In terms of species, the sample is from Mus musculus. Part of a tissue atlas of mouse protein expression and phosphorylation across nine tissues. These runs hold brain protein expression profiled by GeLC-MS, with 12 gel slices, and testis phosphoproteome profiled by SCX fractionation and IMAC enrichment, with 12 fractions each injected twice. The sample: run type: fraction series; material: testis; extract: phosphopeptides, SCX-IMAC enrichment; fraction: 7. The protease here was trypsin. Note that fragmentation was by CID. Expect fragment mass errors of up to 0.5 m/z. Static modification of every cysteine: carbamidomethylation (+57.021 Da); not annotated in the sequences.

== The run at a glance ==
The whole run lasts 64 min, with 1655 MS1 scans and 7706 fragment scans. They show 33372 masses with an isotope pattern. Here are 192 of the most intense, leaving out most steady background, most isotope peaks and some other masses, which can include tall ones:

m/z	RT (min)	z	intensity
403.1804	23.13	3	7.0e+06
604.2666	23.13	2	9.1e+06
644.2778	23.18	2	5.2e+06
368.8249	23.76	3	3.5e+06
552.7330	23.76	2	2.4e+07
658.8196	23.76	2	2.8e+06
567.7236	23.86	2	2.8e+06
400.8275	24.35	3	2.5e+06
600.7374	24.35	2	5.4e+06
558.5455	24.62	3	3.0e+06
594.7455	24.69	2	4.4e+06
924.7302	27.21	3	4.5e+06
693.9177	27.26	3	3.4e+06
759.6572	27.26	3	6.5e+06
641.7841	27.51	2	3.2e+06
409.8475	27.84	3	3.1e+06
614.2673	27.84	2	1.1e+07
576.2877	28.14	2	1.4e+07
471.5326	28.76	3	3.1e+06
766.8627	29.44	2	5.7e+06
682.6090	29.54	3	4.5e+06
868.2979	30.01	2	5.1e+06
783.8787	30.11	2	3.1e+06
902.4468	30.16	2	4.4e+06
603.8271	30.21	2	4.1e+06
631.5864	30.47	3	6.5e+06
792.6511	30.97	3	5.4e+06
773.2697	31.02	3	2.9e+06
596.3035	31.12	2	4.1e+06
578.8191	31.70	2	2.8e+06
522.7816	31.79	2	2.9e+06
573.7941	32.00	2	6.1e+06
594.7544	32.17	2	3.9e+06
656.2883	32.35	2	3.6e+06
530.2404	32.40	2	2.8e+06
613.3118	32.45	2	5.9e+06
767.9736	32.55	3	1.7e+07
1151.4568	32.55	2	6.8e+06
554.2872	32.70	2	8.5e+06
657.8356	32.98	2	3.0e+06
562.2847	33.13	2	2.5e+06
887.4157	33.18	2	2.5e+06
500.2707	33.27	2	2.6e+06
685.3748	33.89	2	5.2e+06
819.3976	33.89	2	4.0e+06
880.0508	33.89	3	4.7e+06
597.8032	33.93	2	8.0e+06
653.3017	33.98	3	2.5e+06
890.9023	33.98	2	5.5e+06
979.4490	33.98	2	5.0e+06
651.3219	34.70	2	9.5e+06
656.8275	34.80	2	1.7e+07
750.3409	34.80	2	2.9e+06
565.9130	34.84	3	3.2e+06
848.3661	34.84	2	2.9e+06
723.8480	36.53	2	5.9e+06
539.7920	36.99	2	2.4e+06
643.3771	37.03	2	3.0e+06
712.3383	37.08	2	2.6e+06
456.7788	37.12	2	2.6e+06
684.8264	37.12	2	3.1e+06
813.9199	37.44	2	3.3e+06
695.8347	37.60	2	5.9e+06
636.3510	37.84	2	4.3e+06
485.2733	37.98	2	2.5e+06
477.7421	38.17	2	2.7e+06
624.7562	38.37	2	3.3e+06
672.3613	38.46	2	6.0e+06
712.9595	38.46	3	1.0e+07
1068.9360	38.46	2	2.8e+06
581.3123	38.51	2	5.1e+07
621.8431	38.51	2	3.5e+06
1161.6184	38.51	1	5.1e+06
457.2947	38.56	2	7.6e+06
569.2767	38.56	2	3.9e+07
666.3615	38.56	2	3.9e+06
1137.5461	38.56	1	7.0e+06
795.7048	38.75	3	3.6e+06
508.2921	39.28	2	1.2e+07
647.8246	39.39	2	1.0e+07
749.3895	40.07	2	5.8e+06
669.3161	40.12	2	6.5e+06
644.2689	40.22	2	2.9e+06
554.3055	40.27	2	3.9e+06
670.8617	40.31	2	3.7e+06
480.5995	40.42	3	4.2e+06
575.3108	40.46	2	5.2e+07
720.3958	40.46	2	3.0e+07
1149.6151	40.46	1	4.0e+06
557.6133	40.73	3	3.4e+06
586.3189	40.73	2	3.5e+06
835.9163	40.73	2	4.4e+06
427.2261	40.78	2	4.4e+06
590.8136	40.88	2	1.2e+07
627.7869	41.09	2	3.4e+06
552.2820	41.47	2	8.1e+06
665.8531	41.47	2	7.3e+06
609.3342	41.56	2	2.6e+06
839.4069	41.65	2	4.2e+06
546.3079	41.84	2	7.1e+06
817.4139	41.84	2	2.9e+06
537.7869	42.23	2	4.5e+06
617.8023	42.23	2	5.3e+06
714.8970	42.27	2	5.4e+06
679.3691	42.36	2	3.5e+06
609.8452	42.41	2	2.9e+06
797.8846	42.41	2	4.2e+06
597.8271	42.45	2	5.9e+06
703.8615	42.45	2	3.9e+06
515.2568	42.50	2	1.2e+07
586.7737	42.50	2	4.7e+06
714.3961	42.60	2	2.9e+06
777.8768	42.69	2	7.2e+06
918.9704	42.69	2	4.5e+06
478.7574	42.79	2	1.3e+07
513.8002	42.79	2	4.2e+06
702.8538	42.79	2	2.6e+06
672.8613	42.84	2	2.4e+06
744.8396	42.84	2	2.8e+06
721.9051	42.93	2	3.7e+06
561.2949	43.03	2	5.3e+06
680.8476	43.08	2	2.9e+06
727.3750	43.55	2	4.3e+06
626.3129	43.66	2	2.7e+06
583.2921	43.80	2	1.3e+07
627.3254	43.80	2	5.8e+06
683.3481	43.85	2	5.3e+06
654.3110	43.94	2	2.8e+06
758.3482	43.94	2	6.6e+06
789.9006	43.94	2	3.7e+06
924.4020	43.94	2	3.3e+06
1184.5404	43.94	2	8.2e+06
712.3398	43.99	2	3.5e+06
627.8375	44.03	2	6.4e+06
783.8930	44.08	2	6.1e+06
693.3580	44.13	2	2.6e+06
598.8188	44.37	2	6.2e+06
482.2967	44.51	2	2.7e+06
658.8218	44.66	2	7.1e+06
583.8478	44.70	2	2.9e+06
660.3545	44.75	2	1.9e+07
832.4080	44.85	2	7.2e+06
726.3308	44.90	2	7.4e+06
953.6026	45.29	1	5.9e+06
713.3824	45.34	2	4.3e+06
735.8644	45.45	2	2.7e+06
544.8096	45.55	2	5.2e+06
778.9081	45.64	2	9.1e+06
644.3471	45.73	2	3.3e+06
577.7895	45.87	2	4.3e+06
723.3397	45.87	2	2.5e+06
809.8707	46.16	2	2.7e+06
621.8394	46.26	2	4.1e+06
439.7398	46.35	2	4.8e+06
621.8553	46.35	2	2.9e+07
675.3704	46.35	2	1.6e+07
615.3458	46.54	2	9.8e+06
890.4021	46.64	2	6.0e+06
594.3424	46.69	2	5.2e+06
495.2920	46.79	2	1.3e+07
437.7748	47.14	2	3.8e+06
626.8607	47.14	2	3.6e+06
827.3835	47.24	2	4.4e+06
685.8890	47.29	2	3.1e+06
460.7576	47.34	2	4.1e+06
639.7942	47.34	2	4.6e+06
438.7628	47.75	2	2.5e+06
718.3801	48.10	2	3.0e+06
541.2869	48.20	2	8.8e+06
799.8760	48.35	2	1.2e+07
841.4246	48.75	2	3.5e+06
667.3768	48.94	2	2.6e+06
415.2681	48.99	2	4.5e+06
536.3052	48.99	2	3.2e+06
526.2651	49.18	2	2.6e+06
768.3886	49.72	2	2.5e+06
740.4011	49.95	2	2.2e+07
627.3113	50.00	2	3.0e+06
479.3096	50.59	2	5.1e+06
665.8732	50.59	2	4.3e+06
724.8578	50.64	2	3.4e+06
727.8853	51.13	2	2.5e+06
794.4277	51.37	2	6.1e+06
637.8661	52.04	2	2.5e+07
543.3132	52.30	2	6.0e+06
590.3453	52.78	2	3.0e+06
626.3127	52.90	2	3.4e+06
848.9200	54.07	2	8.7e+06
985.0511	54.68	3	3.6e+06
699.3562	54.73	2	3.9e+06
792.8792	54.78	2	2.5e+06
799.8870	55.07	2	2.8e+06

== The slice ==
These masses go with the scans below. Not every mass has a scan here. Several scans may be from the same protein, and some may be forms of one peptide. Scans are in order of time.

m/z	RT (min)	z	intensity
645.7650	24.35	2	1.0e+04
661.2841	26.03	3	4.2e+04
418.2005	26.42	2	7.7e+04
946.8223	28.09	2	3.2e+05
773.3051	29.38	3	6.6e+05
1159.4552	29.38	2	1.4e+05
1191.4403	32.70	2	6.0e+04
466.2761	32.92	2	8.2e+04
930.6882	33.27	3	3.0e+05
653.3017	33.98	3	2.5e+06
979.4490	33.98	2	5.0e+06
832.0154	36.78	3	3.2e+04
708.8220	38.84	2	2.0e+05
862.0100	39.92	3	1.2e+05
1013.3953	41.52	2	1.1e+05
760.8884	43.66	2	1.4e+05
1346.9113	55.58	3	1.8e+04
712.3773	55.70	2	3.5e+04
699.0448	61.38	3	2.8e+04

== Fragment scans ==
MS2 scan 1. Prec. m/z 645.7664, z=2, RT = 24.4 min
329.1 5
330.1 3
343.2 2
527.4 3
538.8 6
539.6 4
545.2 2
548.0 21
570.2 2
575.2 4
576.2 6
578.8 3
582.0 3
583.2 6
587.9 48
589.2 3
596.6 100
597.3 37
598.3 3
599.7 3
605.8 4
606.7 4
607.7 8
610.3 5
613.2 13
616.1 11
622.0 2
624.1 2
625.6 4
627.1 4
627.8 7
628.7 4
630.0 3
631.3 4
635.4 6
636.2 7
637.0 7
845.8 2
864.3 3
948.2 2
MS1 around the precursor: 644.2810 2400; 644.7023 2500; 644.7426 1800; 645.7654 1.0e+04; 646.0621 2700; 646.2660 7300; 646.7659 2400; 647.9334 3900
Assigned peaks:
- y3, 329.1
- b3, 343.2
- b5, 527.4
- b6-H2O, 610.3
- b8-H3PO4, 864.3
- precursor-H3PO4++, 596.6
Interpretation: RADALTS[Phospho]S[Phospho]PGR
P(correct): 40%
Could also be: RADALT[Phospho]SS[Phospho]PGR 40%; RADALT[Phospho]S[Phospho]SPGR 10%

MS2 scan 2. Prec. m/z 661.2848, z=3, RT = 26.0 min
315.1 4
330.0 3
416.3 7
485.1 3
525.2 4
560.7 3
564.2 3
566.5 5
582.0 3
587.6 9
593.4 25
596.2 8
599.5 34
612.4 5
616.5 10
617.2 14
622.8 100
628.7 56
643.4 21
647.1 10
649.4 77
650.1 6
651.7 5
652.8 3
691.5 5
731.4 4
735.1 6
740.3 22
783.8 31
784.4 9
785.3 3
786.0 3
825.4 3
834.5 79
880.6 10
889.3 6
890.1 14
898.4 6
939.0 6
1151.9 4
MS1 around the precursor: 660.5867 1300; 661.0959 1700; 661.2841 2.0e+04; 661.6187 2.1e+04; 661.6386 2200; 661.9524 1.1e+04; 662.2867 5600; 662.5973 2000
Assigned peaks:
- y5, 525.2
- y11++, 647.1
- y13++, 740.3
- y14++, 783.8
- y15++, 834.5
- y16++, 898.4
- b3, 315.1
- b4, 416.3
- y13-H3PO4++, 691.5
- y13-H2O++, 731.4
- y14-H3PO4++, 735.1
- y15-H2O++, 825.4
- y16-H2O+++, 593.4
- y17-H2O+++, 617.2
- b5-H2O, 485.1
- b12-H3PO4++, 616.5
- y16+++ or b11-H2O++, 599.5
- precursor-H3PO4+++, 628.7
Interpretation: DAQTSSVS[Phospho]DDENKPPSPK
P(correct): 35%
Could also be: DAQTSS[Phospho]VSDDENKPPSPK 30%; DAQTSSVSDDENKPPS[Phospho]PK 25%

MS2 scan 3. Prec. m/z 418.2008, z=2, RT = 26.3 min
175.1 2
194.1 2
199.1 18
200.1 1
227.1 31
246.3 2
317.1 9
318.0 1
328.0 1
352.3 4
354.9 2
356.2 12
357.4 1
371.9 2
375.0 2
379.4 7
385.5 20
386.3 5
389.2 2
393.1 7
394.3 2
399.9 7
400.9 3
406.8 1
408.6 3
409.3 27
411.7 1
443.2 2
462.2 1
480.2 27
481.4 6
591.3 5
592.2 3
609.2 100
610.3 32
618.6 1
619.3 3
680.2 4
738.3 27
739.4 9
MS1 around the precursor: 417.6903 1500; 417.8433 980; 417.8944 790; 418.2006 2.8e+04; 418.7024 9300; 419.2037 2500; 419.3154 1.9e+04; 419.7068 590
Assigned peaks:
- y1, 175.1
- y3, 393.1
- y4, 480.2
- y5, 609.2
- y6, 738.3
- b2, 227.1
- b3, 356.2
- b4, 443.2
- y5-H2O, 591.3
- a2, 199.1
- precursor-H2O++, 409.3
- b3 13C, 357.4
- y3 13C, 394.3
- y4 13C, 481.4
- y5 13C, 610.3
- y6 13C, 739.4
Interpretation: PEESFAR
P(correct): 99%

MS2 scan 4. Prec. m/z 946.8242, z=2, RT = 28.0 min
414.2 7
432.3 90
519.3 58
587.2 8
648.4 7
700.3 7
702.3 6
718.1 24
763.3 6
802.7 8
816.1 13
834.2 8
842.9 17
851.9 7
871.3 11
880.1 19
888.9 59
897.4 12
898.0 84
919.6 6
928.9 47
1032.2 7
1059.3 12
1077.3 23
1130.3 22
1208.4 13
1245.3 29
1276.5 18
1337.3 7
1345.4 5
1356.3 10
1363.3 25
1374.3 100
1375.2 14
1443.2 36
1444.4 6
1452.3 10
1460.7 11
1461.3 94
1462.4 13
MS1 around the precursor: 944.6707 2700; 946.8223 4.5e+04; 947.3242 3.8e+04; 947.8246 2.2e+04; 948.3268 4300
Assigned peaks:
- y5, 432.3
- y6, 519.3
- y7, 648.4
- y8, 763.3
- y9, 834.2
- y11, 1077.3
- y12, 1208.4
- y13, 1337.3
- y14, 1452.3
- b7, 816.1
- b9, 1059.3
- b10, 1130.3
- b11, 1245.3
- b12, 1374.3
- b13, 1461.3
- b16++, 851.9
- b17++, 880.1
- y5-H2O, 414.2
- b6-H3PO4, 587.2
- b7-H3PO4, 718.1
- b10-H3PO4, 1032.2
- b12-H3PO4, 1276.5
- b12-H2O, 1356.3
- b13-H3PO4, 1363.3
- b13-H2O, 1443.2
- b16-H3PO4++, 802.7
- precursor-H3PO4++, 898.0
- b12 13C, 1375.2
- b13 13C, 1462.4
Interpretation: SGS[Phospho]EDEMKDADESPGSGD
P(correct): 70%
Could also be: S[Phospho]GSEDEMKDADESPGSGD 30%

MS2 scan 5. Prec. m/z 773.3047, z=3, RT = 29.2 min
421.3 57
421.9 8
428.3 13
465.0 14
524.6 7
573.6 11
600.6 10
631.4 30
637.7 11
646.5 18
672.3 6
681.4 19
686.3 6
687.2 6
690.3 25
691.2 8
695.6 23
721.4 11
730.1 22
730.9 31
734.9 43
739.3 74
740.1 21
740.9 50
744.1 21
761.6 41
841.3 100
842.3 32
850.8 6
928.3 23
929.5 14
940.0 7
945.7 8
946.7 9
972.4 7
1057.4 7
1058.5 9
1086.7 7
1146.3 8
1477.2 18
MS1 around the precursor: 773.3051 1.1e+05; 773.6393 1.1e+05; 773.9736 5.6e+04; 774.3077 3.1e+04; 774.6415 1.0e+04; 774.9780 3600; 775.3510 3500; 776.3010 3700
Assigned peaks:
- y4, 428.3
- y7, 687.2
- y9, 841.3
- y9++, 421.3
- y10, 928.3
- y10++, 465.0
- y11, 1057.4
- b10, 1146.3
- b10++, 573.6
- b11++, 631.4
- b12++, 695.6
- b13, 1477.2
- b13++, 739.3
- b18++, 945.7
- b21++, 1086.7
- y15-H2O++, 734.9
- b10-H3PO4++, 524.6
- b12-H3PO4++, 646.5
- b13-H3PO4++, 690.3
- b13-H2O++, 730.1
- b16-H2O++, 850.8
- b19-H2O++, 972.4
- y8 or y15++, 744.1
- precursor-H3PO4+++, 740.9
- y9 13C, 842.3
Interpretation: S[Phospho]GSEDEM[Oxidation]KDADESPGSGDAPLK
P(correct): 50%
Could also be: SGS[Phospho]EDEM[Oxidation]KDADESPGSGDAPLK 40%

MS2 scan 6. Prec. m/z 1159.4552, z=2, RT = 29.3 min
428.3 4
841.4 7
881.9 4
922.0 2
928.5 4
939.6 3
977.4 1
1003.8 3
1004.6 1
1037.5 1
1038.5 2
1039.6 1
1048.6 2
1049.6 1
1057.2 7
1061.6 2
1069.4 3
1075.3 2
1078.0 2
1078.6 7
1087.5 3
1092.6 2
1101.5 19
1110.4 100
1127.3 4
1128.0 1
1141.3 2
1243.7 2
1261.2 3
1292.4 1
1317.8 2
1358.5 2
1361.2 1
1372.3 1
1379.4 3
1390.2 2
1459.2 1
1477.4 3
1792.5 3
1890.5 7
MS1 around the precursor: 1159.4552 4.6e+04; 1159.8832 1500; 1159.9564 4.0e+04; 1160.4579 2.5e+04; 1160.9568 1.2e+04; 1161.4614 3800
Assigned peaks:
- y4, 428.3
- y9, 841.4
- y10, 928.5
- y17++, 881.9
- y18++, 939.6
- y19++, 1003.8
- y20++, 1087.5
- b11, 1261.2
- b12, 1390.2
- b13, 1477.4
- b18, 1890.5
- b9-H3PO4, 977.4
- b9-H2O, 1057.2
- b12-H3PO4, 1292.4
- b12-H2O, 1372.3
- b13-H3PO4, 1379.4
- b18-H3PO4, 1792.5
- precursor-H3PO4++, 1110.4
Interpretation: SGS[Phospho]EDEM[Oxidation]KDADESPGSGDAPLK
P(correct): 95%

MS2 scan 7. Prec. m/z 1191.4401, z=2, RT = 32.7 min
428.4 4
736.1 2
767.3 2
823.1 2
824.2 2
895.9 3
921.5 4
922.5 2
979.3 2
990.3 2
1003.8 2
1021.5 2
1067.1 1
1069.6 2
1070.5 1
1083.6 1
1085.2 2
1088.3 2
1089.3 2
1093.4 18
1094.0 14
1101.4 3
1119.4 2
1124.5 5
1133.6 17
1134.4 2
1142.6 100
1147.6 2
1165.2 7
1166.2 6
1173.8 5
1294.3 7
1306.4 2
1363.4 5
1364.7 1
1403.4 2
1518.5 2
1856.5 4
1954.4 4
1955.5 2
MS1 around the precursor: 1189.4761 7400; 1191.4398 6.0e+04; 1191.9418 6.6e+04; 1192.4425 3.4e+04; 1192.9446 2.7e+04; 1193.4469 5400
Assigned peaks:
- y4, 428.4
- y7, 767.3
- y8, 824.2
- y9, 921.5
- y10, 1088.3
- b7, 736.1
- b11, 1165.2
- b12, 1294.3
- b18, 1954.4
- y10-H3PO4, 990.3
- y11-H3PO4, 1119.4
- b13-H3PO4, 1363.4
- b18-H3PO4, 1856.5
- precursor-H3PO4++, 1142.6
- y9 13C, 922.5
- b11 13C, 1166.2
- b18 13C, 1955.5
Interpretation: SGSEDEMKDADES[Phospho]PGS[Phospho]GDAPLK
P(correct): 99%

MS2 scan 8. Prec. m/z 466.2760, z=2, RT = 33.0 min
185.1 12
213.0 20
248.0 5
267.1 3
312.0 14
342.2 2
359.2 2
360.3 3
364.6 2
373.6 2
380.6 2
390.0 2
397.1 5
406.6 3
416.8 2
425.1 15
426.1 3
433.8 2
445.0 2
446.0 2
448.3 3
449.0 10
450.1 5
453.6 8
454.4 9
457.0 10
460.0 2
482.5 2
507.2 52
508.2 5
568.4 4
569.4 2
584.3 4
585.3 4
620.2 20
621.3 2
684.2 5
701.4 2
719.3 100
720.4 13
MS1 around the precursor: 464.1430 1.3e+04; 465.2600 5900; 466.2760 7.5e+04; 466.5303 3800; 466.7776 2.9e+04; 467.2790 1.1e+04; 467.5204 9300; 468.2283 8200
Assigned peaks:
- y2, 248.0
- y5, 507.2
- y6, 620.2
- y7, 719.3
- y7++, 360.3
- y8++, 416.8
- b2, 213.0
- b3, 312.0
- b4, 425.1
- b7, 684.2
- a2, 185.1
- precursor-H2O++, 457.0
- b4 13C, 426.1
- y5 13C, 508.2
- y6 13C, 621.3
- y7 13C, 720.4
Interpretation: VIVLGSDTK
P(correct): 99%

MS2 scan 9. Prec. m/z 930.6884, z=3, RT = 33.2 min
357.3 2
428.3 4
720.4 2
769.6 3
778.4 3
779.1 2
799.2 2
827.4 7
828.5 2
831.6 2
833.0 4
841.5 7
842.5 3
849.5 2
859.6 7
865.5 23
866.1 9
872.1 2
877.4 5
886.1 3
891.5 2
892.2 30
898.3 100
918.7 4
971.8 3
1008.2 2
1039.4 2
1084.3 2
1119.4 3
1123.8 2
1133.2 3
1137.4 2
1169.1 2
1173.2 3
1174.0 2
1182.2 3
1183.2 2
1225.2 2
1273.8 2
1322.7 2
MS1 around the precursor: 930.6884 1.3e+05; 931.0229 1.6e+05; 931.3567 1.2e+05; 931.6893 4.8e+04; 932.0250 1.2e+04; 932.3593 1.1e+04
Assigned peaks:
- y3, 357.3
- y4, 428.3
- y9, 841.5
- y18++, 971.8
- b6, 720.4
- b14++, 827.4
- b15++, 892.2
- b21++, 1182.2
- b24++, 1322.7
- b8-H3PO4, 866.1
- b14-H3PO4++, 778.4
- b21-H3PO4++, 1133.2
- precursor-H3PO4+++, 898.3
- y9 13C, 842.5
Interpretation: LS[Phospho]KSGS[Phospho]EDEMKDADES[Phospho]PGSGDAPLK
P(correct): 35%
Could also be: LS[Phospho]KS[Phospho]GSEDEMKDADES[Phospho]PGSGDAPLK 25%; LSKS[Phospho]GS[Phospho]EDEMKDADES[Phospho]PGSGDAPLK 25%

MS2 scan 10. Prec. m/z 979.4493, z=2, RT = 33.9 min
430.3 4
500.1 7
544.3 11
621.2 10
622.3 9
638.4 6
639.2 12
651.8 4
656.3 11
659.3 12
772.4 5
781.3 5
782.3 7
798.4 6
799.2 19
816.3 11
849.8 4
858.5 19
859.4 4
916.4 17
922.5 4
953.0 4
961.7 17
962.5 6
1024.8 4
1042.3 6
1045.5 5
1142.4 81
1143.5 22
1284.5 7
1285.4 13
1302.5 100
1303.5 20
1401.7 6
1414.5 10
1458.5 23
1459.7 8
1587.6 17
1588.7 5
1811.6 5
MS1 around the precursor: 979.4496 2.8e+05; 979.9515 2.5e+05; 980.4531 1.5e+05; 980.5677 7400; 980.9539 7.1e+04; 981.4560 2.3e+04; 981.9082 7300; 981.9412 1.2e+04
Assigned peaks:
- y4, 430.3
- y5, 544.3
- y6, 659.3
- y7, 772.4
- y9, 916.4
- y10, 1045.5
- y11, 1142.4
- y12, 1302.5
- y12++, 651.8
- y13, 1401.7
- y14, 1458.5
- y15, 1587.6
- y16++, 858.5
- y17++, 922.5
- b4, 500.1
- b6, 656.3
- b7, 816.3
- b9, 1042.3
- b13, 1414.5
- b17, 1811.6
- y12-H2O, 1284.5
- y12-NH3, 1285.4
- b6-H2O, 638.4
- b6-NH3, 639.2
- b7-H2O, 798.4
- b7-NH3, 799.2
- y11 13C, 1143.5
- y12 13C, 1303.5
- y14 13C, 1459.7
- y15 13C, 1588.7
Interpretation: NQQEGVCPEGSIDNSPVK
P(correct): 99%

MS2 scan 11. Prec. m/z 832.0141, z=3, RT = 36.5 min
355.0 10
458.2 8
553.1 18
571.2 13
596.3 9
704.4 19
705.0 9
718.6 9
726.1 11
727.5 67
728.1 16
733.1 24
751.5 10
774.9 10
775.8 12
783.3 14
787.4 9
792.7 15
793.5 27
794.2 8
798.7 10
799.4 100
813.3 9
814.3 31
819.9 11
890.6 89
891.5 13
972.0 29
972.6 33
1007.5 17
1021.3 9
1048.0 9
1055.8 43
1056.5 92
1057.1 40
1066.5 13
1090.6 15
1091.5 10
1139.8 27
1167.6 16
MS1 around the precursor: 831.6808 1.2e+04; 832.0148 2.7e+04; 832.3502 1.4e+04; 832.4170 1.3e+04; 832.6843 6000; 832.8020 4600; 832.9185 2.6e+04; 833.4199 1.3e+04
Assigned peaks:
- y7, 704.4
- y12++, 596.3
- y15++, 733.1
- y19++, 972.0
- y20++, 1007.5
- y21++, 1056.5
- y22++, 1139.8
- y22-H3PO4++, 1090.6
- y22-H3PO4+++, 727.5
- b7-H2O, 783.3
- b15-H2O++, 793.5
- a3, 355.0
- y9 or y18++, 890.6
- precursor-H3PO4+++, 799.4
Interpretation: TNS[Phospho]PAYSDISDAGEDGEGKVDSAK selected as M+1
P(correct): 85%
Could also be: something unlisted 15%

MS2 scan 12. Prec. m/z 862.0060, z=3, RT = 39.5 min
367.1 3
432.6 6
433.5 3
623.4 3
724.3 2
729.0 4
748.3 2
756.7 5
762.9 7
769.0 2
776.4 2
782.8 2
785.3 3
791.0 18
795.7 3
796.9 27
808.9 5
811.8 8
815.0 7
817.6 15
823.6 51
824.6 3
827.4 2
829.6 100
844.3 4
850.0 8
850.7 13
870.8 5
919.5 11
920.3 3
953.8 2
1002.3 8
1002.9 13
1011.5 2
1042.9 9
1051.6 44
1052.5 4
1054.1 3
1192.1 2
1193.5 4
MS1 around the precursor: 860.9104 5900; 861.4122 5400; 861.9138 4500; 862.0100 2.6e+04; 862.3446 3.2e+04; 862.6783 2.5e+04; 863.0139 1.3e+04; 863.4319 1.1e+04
Assigned peaks:
- y10++, 623.4
- y15++, 919.5
- y16++, 1002.9
- y17++, 1051.6
- b7, 844.3
- b18++, 1054.1
- y17-NH3++ or y17-H2O++, 1042.9
- precursor-H3PO4+++, 829.6
Interpretation: LS[Phospho]TTPS[Phospho]PTNS[Phospho]LHEDGVDDFRR
P(correct): 35%
Could also be: LSTT[Phospho]PS[Phospho]PTNS[Phospho]LHEDGVDDFRR 25%; LST[Phospho]TPS[Phospho]PTNS[Phospho]LHEDGVDDFRR 15%; LS[Phospho]TTPS[Phospho]PT[Phospho]NSLHEDGVDDFRR 5%; something unlisted 20%

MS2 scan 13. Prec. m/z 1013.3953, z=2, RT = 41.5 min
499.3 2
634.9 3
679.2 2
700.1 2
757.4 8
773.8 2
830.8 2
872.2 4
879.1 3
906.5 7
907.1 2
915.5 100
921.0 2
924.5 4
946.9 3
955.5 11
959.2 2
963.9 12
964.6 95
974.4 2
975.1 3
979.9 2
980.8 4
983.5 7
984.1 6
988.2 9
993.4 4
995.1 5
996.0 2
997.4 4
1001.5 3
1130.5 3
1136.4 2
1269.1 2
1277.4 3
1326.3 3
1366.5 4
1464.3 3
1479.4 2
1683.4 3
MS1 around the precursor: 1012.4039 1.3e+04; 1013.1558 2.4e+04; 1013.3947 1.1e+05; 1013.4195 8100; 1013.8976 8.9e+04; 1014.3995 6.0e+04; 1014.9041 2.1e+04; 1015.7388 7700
Assigned peaks:
- y4, 499.3
- y6, 757.4
- y7, 872.2
- y8, 1001.5
- y9, 1130.5
- y11, 1464.3
- b10, 1269.1
- b13, 1683.4
- y8-H2O, 983.5
- y11-H3PO4, 1366.5
- b9-H2O, 1136.4
- precursor-H3PO4++, 964.6
Interpretation: GLLYDS[Phospho]S[Phospho]EEDEERPAR
P(correct): 45%
Could also be: GLLY[Phospho]DS[Phospho]SEEDEERPAR 30%; GLLY[Phospho]DSS[Phospho]EEDEERPAR 25%

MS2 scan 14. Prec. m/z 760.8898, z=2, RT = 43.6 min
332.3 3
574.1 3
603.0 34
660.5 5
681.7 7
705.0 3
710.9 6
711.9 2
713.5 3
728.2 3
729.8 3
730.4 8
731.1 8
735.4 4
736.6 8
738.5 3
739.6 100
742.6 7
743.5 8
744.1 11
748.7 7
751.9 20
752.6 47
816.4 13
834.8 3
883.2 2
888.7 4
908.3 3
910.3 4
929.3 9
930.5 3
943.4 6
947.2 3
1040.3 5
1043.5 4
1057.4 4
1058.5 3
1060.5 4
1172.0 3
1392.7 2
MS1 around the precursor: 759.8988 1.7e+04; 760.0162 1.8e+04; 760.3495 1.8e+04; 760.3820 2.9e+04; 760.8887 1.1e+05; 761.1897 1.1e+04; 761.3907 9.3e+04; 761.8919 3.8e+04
Assigned peaks:
- y3, 332.3
- y7, 816.4
- y9, 1057.4
- y10++, 603.0
- y11++, 660.5
- y12++, 710.9
- b8, 947.2
- b9, 1060.5
- b9-NH3, 1043.5
- y8 or b8-H2O, 929.3
- precursor-H2O++, 751.9
- y9 13C, 1058.5
Interpretation: [Carbamyl]-GTDFQLNQLEGKK
P(correct): 85%
Could also be: something unlisted 15%

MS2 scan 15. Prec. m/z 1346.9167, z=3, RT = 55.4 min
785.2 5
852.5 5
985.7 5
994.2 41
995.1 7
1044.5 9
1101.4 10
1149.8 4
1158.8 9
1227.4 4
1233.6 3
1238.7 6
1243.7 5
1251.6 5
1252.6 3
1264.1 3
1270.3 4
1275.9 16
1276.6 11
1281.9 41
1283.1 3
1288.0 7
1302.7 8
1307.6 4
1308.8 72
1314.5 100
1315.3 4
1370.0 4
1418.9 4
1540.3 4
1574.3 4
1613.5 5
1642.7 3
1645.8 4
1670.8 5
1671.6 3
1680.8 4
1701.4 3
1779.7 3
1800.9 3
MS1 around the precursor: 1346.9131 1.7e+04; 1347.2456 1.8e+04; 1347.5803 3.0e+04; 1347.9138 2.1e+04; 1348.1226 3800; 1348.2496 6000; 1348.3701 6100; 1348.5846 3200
Assigned peaks:
- y14++, 852.5
- y17++, 994.2
- y19++, 1101.4
- y20++, 1158.8
- y24++, 1418.9
- y34+++, 1308.8
- y28-H3PO4++, 1613.5
- y29-H3PO4++, 1670.8
- y34-H3PO4+++, 1275.9
- y34-H2O+++, 1302.7
- b24-H3PO4++, 1281.9
- y18++ or y8-NH3, 1044.5
- precursor-H3PO4+++, 1314.5
Interpretation: DLLSGDDEETQS[Phospho]S[Phospho]ADDLTPSVTSHETSEFFPRPLR
P(correct): 35%
Could also be: DLLS[Phospho]GDDEETQSS[Phospho]ADDLTPSVTSHETSEFFPRPLR 15%; DLLSGDDEET[Phospho]QSS[Phospho]ADDLTPSVTSHETSEFFPRPLR 15%; DLLS[Phospho]GDDEETQS[Phospho]SADDLTPSVTSHETSEFFPRPLR 10%; something unlisted 25%

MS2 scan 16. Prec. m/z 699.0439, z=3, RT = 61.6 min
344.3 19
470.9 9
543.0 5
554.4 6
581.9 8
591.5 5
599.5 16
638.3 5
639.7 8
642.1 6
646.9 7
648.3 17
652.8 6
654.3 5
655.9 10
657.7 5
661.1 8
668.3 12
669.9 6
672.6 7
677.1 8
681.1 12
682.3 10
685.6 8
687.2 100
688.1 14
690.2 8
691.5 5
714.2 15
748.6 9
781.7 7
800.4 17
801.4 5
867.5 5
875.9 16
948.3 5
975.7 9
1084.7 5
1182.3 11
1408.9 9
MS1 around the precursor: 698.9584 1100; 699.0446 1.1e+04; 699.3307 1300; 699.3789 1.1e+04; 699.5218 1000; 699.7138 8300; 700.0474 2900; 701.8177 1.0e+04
Assigned peaks:
- y7, 687.2
- y7++, 344.3
- y8, 800.4
- b10, 1182.3
- b11++, 648.3
- b12, 1408.9
- b10-H3PO4, 1084.7
- b10-H3PO4++, 543.0
- b11-H3PO4++, 599.5
- b12-H3PO4++, 655.9
- b16++ or b17-H3PO4++, 875.9
- y7 13C, 688.1
- y8 13C, 801.4
Interpretation: RLS[Phospho]LLFLGSDIIPGSTPTK
P(correct): 50%
Could also be: RLSLLFLGS[Phospho]DIIPGSTPTK 35%

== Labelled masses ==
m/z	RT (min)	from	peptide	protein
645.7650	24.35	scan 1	RADALTS[Phospho]S[Phospho]PGR (site uncertain)	Mcm2
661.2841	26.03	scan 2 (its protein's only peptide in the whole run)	DAQTSSVS[Phospho]DDENKPPSPK (site uncertain)	Sfmbt1 (rests on one peptide)
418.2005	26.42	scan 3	PEESFAR	Retreg3
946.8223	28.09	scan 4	SGS[Phospho]EDEMKDADESPGSGD (site uncertain)	Clgn
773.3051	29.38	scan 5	S[Phospho]GSEDEM[Oxidation]KDADESPGSGDAPLK (site uncertain)	Clgn
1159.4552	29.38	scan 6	SGS[Phospho]EDEM[Oxidation]KDADESPGSGDAPLK	Clgn
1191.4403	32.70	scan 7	SGSEDEMKDADES[Phospho]PGS[Phospho]GDAPLK	Clgn
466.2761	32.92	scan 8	VIVLGSDTK	Tktl1
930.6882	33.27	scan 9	LS[Phospho]KSGS[Phospho]EDEMKDADES[Phospho]PGSGDAPLK (site uncertain)	Clgn
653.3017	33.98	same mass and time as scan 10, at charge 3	NQQEGVCPEGSIDNSPVK	Tf
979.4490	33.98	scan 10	NQQEGVCPEGSIDNSPVK	Tf
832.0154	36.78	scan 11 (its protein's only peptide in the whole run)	TNS[Phospho]PAYSDISDAGEDGEGKVDSAK selected as M+1	Znf609 (rests on one peptide)
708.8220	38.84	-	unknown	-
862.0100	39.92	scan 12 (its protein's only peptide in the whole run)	LS[Phospho]TTPS[Phospho]PTNS[Phospho]LHEDGVDDFRR (only a guess)	Tox4, if the peptide is right (rests on one peptide)
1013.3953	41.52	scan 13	GLLYDS[Phospho]S[Phospho]EEDEERPAR (site uncertain)	Mcm2
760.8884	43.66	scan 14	[Carbamyl]-GTDFQLNQLEGKK	Tf
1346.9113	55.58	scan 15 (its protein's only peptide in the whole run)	DLLSGDDEETQS[Phospho]S[Phospho]ADDLTPSVTSHETSEFFPRPLR (only a guess)	Mier3, if the peptide is right (rests on one peptide)
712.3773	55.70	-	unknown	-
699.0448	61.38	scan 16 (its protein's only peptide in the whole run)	RLS[Phospho]LLFLGSDIIPGSTPTK (site uncertain)	Rgl1 (rests on one peptide)

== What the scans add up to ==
- Scans 1 and 13: 2 peptides of DNA replication licensing factor MCM2 (Mcm2, P97310). These scans cover residues 34-44 and 134-149 of its 904 residues.
- Scans 4, 5, 6, 7 and 9: 3 peptides of Calmegin (Clgn, P52194). These scans cover residues 577-601 of its 611 residues.
- Scans 10 and 14: 2 peptides of Serotransferrin (Tf, Q921I1). These scans cover residues 123-135 and 344-361 of its 697 residues.